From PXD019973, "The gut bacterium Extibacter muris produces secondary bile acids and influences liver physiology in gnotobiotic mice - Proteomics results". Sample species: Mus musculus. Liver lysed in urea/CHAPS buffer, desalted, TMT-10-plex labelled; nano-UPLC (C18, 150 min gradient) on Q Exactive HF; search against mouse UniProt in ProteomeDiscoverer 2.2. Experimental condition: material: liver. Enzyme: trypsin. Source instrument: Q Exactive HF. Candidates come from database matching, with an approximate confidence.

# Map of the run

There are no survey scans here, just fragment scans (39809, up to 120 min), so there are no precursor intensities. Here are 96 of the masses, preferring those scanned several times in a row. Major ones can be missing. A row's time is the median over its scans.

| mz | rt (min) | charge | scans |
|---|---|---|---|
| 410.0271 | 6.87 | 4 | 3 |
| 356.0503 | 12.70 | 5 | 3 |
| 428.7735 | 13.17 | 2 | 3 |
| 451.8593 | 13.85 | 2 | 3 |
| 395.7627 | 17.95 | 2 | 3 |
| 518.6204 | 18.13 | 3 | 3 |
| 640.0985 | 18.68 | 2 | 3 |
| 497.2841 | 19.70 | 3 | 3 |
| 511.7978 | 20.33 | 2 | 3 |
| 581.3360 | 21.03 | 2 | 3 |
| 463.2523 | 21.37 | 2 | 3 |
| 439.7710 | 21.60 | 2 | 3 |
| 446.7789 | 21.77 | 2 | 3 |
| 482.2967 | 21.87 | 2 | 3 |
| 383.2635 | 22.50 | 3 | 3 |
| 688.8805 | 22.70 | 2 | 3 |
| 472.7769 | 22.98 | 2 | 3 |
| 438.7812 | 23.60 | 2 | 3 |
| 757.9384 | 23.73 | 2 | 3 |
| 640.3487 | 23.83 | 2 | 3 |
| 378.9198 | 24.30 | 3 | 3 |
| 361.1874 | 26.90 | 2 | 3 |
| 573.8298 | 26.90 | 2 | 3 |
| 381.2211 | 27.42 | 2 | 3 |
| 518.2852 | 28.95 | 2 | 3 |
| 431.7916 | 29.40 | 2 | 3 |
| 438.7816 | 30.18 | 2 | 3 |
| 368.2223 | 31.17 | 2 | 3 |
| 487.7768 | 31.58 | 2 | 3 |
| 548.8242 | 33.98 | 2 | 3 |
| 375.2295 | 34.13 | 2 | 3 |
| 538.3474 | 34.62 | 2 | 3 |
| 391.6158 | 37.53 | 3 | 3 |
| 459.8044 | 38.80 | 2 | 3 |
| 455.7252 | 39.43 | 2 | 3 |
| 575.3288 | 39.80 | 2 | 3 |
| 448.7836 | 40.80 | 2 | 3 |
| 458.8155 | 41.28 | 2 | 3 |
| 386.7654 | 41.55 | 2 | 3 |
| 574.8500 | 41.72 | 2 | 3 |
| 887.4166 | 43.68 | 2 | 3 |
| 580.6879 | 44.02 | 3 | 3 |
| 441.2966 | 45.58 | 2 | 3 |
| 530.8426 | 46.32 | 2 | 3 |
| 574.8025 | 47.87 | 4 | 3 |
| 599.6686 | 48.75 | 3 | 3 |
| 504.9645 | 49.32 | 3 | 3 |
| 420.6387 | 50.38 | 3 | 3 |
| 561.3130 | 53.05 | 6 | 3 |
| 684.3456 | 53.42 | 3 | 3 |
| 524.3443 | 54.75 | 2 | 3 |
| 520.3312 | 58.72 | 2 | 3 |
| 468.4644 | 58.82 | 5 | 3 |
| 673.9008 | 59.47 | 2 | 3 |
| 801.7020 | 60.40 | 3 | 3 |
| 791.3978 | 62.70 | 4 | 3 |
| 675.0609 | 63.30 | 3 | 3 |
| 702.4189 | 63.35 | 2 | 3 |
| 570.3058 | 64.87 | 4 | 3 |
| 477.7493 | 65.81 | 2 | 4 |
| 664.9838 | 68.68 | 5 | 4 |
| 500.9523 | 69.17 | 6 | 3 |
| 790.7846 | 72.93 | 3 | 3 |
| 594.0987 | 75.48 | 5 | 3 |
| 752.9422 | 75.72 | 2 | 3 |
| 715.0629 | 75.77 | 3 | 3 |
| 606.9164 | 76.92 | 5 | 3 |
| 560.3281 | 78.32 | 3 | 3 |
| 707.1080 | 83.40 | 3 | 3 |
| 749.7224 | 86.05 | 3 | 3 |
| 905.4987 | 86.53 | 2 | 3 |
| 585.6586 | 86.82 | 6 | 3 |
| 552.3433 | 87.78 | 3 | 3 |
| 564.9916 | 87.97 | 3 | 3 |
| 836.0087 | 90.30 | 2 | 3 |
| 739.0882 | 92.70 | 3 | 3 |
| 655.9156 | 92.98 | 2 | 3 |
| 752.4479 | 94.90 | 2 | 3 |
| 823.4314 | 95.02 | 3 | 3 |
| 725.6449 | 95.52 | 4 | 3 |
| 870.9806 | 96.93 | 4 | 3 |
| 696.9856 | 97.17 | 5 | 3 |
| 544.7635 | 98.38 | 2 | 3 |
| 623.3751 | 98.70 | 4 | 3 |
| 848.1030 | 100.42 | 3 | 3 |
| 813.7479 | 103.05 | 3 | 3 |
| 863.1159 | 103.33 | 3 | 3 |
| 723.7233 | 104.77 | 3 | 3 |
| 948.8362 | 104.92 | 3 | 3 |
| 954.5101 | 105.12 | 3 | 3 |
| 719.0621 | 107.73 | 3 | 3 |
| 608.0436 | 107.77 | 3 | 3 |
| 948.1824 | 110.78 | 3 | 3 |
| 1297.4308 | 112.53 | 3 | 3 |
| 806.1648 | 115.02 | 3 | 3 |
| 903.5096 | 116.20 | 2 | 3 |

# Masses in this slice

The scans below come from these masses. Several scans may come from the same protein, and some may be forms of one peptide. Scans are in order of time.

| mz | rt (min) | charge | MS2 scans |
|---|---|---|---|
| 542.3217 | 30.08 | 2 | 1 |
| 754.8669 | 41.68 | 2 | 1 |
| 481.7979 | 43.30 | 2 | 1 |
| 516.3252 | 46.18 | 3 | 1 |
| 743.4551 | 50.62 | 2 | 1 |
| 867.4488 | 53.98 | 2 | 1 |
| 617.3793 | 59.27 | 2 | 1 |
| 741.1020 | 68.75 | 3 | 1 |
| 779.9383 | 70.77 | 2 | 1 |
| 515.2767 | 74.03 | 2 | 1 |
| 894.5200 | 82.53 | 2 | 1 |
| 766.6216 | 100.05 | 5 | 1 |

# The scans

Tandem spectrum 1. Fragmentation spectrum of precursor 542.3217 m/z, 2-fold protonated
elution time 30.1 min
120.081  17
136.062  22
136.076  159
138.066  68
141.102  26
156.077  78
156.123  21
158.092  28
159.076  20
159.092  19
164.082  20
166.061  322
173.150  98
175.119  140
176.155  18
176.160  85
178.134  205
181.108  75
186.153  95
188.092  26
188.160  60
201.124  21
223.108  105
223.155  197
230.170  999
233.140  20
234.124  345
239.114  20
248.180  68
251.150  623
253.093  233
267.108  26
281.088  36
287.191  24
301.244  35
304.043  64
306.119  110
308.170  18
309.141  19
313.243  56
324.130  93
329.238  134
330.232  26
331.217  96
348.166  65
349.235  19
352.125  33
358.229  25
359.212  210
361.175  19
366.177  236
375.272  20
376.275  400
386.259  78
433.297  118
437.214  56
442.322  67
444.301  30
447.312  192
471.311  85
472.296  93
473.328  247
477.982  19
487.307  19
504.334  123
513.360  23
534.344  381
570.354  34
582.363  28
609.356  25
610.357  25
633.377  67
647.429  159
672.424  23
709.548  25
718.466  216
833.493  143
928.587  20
Proposed peptide: LHDALSAK[TMT6plex] (confident, 99%)
From: Fumarate hydratase, mitochondrial (Fh, P97807)
Fragment assignments:
mz,ion
223.16,a2
230.17,cleaved tag
233.14,b2-H2O
251.15,b2
324.13,internal HDA
348.17,b3-H2O
366.18,b3
376.28,y1
437.21,b4
447.31,y2
534.34,y3
647.43,y4
718.47,y5
833.49,y6

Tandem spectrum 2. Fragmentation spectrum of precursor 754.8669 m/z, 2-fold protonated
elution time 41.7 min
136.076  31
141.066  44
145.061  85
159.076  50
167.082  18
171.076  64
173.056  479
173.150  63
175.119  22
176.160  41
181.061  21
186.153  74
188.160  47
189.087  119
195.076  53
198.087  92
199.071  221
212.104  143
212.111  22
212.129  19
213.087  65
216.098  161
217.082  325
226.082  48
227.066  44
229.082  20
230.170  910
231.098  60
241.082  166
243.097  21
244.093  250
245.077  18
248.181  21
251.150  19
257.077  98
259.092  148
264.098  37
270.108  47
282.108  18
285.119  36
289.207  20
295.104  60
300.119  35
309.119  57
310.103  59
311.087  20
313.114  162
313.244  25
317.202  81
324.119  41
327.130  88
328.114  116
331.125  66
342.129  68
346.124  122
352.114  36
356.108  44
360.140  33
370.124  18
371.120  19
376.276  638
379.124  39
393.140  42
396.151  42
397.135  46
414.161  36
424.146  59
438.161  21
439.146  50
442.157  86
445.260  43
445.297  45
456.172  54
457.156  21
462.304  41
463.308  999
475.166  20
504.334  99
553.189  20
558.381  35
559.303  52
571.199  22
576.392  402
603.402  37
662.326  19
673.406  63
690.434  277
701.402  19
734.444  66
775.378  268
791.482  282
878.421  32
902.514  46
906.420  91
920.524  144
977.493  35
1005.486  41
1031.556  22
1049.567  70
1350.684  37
Proposed peptide: DGASEEETNLSK[TMT6plex] (confident, 99%)
From: Carboxylesterase 1D (Ces1d, Q8VCT4)
Fragment assignments:
mz,ion
141.07,internal AS-H2O
145.06,a2
159.08,internal AS
173.06,b2
189.09,internal SE-CO
199.07,internal SE-H2O
213.09,internal ET-H2O
216.10,a3
217.08,internal SE
226.08,b3-H2O
230.17,cleaved tag
231.10,internal ET
241.08,internal EE-H2O
244.09,b3
259.09,internal EE
313.11,b4-H2O
328.11,internal SEE-H2O
331.13,b4
342.13,internal EET-H2O
346.12,internal SEE
360.14,internal EET
376.28,y1
442.16,b5-H2O
445.30,y2-H2O
463.31,y2
475.17,internal SEEE
558.38,y3-H2O
571.20,b6-H2O
576.39,y3
673.41,y4-NH3
690.43,y4
791.48,y5
902.51,y6-H2O
920.52,y6
1031.56,y7-H2O
1049.57,y7

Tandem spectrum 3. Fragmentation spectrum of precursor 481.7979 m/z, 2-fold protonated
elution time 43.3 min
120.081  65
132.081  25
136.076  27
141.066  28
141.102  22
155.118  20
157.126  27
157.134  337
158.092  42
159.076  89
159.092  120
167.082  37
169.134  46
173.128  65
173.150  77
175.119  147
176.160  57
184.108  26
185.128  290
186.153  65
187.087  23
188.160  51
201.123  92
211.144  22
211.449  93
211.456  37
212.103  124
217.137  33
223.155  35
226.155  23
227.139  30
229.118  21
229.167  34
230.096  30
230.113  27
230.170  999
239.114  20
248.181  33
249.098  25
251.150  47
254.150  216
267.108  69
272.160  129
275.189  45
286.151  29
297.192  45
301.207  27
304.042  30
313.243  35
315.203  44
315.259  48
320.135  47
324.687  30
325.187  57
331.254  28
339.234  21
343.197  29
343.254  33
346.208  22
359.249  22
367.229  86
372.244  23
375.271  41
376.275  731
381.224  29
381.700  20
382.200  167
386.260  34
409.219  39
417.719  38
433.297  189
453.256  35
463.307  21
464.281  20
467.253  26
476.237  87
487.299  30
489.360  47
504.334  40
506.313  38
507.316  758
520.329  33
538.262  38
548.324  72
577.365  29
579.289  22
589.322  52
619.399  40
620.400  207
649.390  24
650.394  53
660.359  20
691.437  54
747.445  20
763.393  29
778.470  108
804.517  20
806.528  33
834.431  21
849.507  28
Proposed peptide: IASAIMK[TMT6plex] (confident, 99%)
From: Fumarate hydratase, mitochondrial (Fh, P97807)
Fragment assignments:
mz,ion
157.13,a2
185.13,b2
212.10,internal ASA-H2O
230.11,internal ASA
230.17,cleaved tag
254.15,b3-H2O
272.16,b3
315.20,a4
325.19,b4-H2O
343.20,b4
359.25,y1-NH3
376.28,y1
381.22,y5-NH3 2+
507.32,y2
620.40,y3
691.44,y4
778.47,y5
849.51,y6

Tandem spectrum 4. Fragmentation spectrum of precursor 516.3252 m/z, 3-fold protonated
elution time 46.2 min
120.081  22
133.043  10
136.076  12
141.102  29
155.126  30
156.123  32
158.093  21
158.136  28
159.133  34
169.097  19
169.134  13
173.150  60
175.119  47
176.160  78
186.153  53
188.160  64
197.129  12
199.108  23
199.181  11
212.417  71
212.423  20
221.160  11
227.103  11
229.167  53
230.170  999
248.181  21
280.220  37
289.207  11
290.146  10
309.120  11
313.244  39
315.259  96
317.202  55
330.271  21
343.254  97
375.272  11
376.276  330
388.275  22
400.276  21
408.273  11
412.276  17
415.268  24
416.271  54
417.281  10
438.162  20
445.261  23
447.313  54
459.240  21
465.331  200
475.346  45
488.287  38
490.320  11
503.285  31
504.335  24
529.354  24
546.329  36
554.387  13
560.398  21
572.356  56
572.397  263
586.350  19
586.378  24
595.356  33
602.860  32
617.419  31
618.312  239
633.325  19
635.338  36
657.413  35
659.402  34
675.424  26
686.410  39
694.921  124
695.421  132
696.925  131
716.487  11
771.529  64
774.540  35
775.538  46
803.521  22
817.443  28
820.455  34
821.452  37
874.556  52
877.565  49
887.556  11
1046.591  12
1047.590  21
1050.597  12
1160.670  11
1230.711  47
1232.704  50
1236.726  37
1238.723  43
Proposed peptide: [TMT6plex]-IC[Carbamidomethyl]DK[TMT6plex]PVK[TMT6plex] (confident, 99%)
From: Kinesin family member 13B (Kif13b, A0A286YCV9)
Fragment assignments:
mz,ion
133.04,Imm-C(cam)
230.17,cleaved tag
315.26,a1
343.25,b1
376.28,y1
465.33,y4 2+
475.35,y2
488.29,b4 2+
503.29,b2
554.39,y3-H2O
572.40,y3
586.35,b6 2+
602.86,y6 2+
618.31,b3
633.33,internal C[Carbamidomethyl]DK[TMT6plex]

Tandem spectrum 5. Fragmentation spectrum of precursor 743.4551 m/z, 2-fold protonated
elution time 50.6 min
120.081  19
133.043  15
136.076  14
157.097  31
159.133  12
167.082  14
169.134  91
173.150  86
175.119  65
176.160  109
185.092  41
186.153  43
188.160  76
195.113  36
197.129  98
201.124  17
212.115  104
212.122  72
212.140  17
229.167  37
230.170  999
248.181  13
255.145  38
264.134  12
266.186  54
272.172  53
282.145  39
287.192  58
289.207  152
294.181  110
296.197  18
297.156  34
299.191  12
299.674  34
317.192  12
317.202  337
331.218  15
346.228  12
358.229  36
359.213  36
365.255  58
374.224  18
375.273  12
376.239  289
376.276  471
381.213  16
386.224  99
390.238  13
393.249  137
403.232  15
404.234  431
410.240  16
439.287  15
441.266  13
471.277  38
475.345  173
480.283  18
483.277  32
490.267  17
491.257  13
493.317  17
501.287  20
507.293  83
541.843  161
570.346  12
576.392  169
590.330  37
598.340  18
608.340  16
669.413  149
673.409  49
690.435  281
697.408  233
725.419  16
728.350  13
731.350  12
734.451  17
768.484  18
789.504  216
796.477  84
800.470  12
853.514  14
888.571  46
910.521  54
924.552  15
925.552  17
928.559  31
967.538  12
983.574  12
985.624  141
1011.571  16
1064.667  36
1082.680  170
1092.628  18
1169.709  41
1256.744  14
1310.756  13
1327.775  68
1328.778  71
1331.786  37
Proposed peptide: [TMT6plex]-SSPPVVNTVK[TMT6plex] (confident, 99%)
From: Carboxylesterase 1D (Ces1d, Q8VCT4)
Fragment assignments:
mz,ion
157.10,internal SP-CO
167.08,internal SP-H2O
169.13,internal PV-CO
185.09,internal SP
195.11,internal PP
197.13,internal PV
201.12,internal TV
230.17,cleaved tag
264.13,internal SPP-H2O
282.15,internal SPP
289.21,a1
294.18,internal PPV
296.20,internal PVV
317.20,b1
376.24,a2
376.28,y1
381.21,internal SPPV
386.22,b2-H2O
393.25,internal PPVV
404.23,b2
410.24,internal PVVN
475.35,y2
483.28,b3-H2O
493.32,y7 2+
501.29,b3
507.29,internal PPVVN
541.84,y8 2+
570.35,a4
576.39,y3
598.34,b4
608.34,internal PPVVNT
669.41,a5
673.41,y4-NH3
690.44,y4
697.41,b5
734.45,parent-H2O 2+
768.48,a6
789.50,y5
796.48,b6
888.57,y6
910.52,b7
983.57,a8
985.62,y7
1011.57,b8
1064.67,y8-H2O
1082.68,y8
1092.63,b9-H2O
1169.71,y9

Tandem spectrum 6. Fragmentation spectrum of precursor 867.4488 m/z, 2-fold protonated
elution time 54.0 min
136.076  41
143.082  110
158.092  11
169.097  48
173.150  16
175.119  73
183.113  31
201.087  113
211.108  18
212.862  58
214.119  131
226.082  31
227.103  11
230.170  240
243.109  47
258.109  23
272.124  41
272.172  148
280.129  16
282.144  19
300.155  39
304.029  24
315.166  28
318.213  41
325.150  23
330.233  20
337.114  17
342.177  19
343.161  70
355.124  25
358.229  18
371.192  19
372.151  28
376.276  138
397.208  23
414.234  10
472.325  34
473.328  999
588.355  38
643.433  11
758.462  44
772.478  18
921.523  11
Proposed peptide: AAAEVNQEYGLDPK[TMT6plex] (confident, 99%)
From: Fumarate hydratase, mitochondrial (Fh, P97807)
Fragment assignments:
mz,ion
136.08,Imm-Y
143.08,b2
201.09,internal AE
214.12,b3
230.17,cleaved tag
243.11,internal NQ
258.11,internal QE
272.12,internal AAE
282.14,internal AEV-H2O
300.16,internal AEV
315.17,a4
325.15,b4-H2O
342.18,internal VNQ
343.16,b4
371.19,internal AAEV
372.15,internal NQE
376.28,y1
473.33,y2
588.36,y3
758.46,y5
921.52,y6

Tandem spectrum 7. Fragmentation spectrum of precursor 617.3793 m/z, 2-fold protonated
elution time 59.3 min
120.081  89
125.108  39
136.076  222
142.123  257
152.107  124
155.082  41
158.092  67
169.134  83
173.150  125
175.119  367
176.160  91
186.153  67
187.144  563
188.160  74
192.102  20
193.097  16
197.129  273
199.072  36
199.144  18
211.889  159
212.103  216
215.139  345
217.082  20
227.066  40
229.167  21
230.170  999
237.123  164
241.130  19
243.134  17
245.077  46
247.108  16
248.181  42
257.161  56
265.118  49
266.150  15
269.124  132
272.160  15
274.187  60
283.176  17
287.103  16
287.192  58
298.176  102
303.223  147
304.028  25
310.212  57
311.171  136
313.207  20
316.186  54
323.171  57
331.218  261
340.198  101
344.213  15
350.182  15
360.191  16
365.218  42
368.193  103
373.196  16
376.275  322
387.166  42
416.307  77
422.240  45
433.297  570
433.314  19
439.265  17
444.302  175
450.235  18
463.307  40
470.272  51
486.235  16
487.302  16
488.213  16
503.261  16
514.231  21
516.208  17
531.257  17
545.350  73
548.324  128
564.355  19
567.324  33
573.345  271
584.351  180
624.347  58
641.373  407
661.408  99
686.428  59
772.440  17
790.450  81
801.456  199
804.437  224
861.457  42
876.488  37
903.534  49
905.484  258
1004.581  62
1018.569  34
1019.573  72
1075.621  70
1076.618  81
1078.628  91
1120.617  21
Proposed peptide: [TMT6plex]-TIELDGK[TMT6plex] (confident, 99%)
From: Ras-related protein Rab-1A (Rab1a, P62821) (or a close relative)
Fragment assignments:
mz,ion
230.17,cleaved tag
303.22,a1
331.22,b1
376.28,y1
416.31,a2
433.30,y2
444.30,b2
545.35,a3
548.32,y3
573.35,b3
661.41,y4
686.43,b4
772.44,y5-H2O
790.45,y5
801.46,b5
903.53,y6

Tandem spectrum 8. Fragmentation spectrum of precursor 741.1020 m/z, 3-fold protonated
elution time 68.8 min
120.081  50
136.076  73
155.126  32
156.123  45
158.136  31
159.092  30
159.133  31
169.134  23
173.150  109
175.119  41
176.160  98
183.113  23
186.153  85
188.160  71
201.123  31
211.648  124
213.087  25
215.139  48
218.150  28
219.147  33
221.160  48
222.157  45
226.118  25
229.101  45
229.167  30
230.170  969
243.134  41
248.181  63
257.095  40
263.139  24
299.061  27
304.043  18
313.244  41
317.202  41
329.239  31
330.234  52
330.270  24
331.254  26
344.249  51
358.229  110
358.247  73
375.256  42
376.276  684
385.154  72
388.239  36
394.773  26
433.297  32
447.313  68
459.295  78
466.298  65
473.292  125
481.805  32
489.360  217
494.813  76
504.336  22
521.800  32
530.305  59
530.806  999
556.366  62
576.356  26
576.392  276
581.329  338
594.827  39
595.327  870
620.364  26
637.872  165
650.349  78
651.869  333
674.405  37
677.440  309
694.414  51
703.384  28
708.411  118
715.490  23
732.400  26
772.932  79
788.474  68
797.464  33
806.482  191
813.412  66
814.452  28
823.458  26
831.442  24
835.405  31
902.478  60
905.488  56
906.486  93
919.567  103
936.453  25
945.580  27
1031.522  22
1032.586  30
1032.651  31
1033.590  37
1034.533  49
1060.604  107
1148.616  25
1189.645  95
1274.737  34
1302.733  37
Proposed peptide: [TMT6plex]-QK[TMT6plex]TEDELLETSLK[TMT6plex] (confident, 99%)
From: Carboxylesterase 1D (Ces1d, Q8VCT4)
Fragment assignments:
mz,ion
183.11,internal SL-H2O
201.12,internal SL
215.14,internal EL-CO
230.17,cleaved tag
243.13,internal EL
330.23,a1
358.23,b1
358.25,b2 2+
376.28,y1
473.29,b4 2+
489.36,y2
521.80,b5-H2O 2+
530.81,b5 2+
576.39,y3
595.33,b6 2+
651.87,b7 2+
677.44,y4
703.38,y10 2+
708.41,b8 2+
715.49,b2
772.93,b9 2+
788.47,y5-H2O
806.48,y5
814.45,b10-H2O 2+
823.46,b10 2+
919.57,y6
945.58,b4
1032.65,y7
1060.60,b5
1189.65,b6
1274.74,a7
1302.73,b7

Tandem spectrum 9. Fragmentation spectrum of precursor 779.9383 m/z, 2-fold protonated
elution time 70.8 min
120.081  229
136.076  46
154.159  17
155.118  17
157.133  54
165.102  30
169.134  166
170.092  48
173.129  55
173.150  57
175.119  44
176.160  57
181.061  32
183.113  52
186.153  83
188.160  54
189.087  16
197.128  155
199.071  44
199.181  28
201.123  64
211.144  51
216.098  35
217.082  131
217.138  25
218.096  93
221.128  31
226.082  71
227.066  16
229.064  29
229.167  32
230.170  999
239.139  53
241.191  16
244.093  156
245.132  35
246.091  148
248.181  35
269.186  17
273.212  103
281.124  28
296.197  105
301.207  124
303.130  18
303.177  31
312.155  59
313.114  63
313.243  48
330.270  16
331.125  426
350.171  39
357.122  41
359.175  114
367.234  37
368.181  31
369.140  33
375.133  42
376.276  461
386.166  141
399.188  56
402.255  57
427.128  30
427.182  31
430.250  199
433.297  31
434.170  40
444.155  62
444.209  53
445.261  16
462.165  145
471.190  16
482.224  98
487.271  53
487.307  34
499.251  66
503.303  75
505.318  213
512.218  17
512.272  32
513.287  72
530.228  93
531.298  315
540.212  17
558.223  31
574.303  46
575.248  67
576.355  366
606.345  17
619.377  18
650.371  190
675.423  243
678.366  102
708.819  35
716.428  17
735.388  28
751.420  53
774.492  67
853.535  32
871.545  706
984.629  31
Proposed peptide: ISENMIPVVAEK[TMT6plex] (confident, 99%)
From: Carboxylesterase 1D (Ces1d, Q8VCT4)
Fragment assignments:
mz,ion
173.13,a2
183.11,b2-H2O
201.12,b2
230.17,cleaved tag
296.20,internal PVV
312.16,b3-H2O
313.11,internal SEN-H2O
331.13,internal SEN
357.12,internal ENM-H2O
359.18,internal NMI
367.23,internal PVVA
375.13,internal ENM
376.28,y1
427.18,b4-NH3
444.21,b4
462.17,internal SENM
487.31,y2-H2O
505.32,y2
558.22,b5-NH3
575.25,b5
576.36,y3
675.42,y4
774.49,y5
853.54,y6-H2O
871.55,y6
984.63,y7

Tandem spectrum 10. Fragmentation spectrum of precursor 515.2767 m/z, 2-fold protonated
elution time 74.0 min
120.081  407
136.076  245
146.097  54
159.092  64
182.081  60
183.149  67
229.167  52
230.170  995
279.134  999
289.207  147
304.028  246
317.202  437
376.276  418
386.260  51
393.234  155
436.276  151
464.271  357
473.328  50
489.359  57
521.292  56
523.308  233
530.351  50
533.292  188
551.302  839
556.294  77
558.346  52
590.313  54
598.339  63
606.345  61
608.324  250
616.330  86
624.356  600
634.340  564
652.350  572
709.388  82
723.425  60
Proposed peptide: [TMT6plex]-SFSTVPY (confident, 98%)
From: Carboxylesterase 1D (Ces1d, Q8VCT4)
Fragment assignments:
mz,ion
120.08,Imm-F
136.08,Imm-Y
182.08,y1
230.17,cleaved tag
279.13,y2
289.21,a1
317.20,b1
436.28,a2
464.27,b2
523.31,a3
533.29,b3-H2O
551.30,b3
624.36,a4
634.34,b4-H2O
652.35,b4

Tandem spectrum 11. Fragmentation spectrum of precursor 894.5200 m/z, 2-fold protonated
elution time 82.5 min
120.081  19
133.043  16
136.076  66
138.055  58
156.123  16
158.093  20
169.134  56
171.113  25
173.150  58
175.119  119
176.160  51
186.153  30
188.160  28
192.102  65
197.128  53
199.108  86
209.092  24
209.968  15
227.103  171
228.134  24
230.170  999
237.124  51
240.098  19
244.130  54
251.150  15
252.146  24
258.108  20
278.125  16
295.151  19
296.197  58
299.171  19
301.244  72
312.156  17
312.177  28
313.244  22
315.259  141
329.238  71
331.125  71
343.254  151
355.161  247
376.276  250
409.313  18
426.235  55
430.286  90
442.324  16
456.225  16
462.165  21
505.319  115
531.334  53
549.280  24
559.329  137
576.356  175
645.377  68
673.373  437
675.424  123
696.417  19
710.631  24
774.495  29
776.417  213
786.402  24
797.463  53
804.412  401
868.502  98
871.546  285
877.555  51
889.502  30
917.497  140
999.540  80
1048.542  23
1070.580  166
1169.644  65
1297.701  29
Relative to scan 9, this peptide measures about 229.16 Da heavier. The peaks in common include scan 9's y1, y2, y3, y4, y5 and y6. Moved by the same mass: scan 9's b2 to 430.29, b4 to 673.37, b5 to 804.41.
Proposed peptide: [TMT6plex]-ISENMIPVVAEK[TMT6plex] (confident, 99%)
From: Carboxylesterase 1D (Ces1d, Q8VCT4)
Fragment assignments:
mz,ion
230.17,cleaved tag
296.20,internal PVV
315.26,a1
331.13,internal SEN
343.25,b1
376.28,y1
430.29,b2
456.23,internal NMIP
462.17,internal SENM
505.32,y2
531.33,a3
559.33,b3
576.36,y3
645.38,a4
673.37,b4
675.42,y4
774.50,y5
776.42,a5
786.40,b5-H2O
804.41,b5
871.55,y6
889.50,a6
917.50,b6

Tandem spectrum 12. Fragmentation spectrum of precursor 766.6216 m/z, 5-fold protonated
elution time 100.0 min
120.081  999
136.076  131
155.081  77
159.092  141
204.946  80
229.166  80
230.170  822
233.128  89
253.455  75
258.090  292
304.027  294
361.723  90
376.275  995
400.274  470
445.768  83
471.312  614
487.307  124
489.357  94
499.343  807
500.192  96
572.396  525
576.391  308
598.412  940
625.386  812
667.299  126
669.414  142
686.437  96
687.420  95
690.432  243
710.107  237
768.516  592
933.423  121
Proposed peptide: [TMT6plex]-GIAPGPPALSVSPQNNQSPDPGLGGVAASYLNPVK[TMT6plex] isolated at M+1 (possible, 55%)
From: Kinesin family member 13B (Kif13b, A0A286YCV9), if the peptide is right
Fragment assignments:
mz,ion
136.08,Imm-Y
230.17,cleaved tag
376.28,y1
400.27,b2
471.31,b3
572.40,y3
625.39,b5
669.41,y4-NH3
686.44,y4

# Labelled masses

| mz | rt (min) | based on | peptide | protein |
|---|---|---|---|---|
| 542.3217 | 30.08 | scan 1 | LHDALSAK[TMT6plex] | Fh |
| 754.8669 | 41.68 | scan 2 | DGASEEETNLSK[TMT6plex] | Ces1d |
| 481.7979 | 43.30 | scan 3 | IASAIMK[TMT6plex] | Fh |
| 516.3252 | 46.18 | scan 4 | [TMT6plex]-IC[Carbamidomethyl]DK[TMT6plex]PVK[TMT6plex] | Kif13b |
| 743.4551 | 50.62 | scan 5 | [TMT6plex]-SSPPVVNTVK[TMT6plex] | Ces1d |
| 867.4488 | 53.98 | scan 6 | AAAEVNQEYGLDPK[TMT6plex] | Fh |
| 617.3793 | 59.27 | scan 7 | [TMT6plex]-TIELDGK[TMT6plex] | Rab1a (or a close relative) |
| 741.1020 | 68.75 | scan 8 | [TMT6plex]-QK[TMT6plex]TEDELLETSLK[TMT6plex] | Ces1d |
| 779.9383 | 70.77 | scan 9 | ISENMIPVVAEK[TMT6plex] | Ces1d |
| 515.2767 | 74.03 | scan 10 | [TMT6plex]-SFSTVPY | Ces1d |
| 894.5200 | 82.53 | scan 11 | [TMT6plex]-ISENMIPVVAEK[TMT6plex] | Ces1d |
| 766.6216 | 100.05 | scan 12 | [TMT6plex]-GIAPGPPALSVSPQNNQSPDPGLGGVAASYLNPVK[TMT6plex] isolated at M+1 (uncertain) | Kif13b, if the peptide is right |

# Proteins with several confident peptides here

- Scans 1, 3 and 6: 3 peptides of Fumarate hydratase, mitochondrial (Fh, P97807). These scans cover residues 99-119 and 211-218 of its 507 residues.
- Scans 2, 5, 8, 9, 10 and 11: 5 peptides of Carboxylesterase 1D (Ces1d, Q8VCT4). These scans cover residues 21-30, 287-299, 339-345, 389-400 and 481-492 of its 565 residues.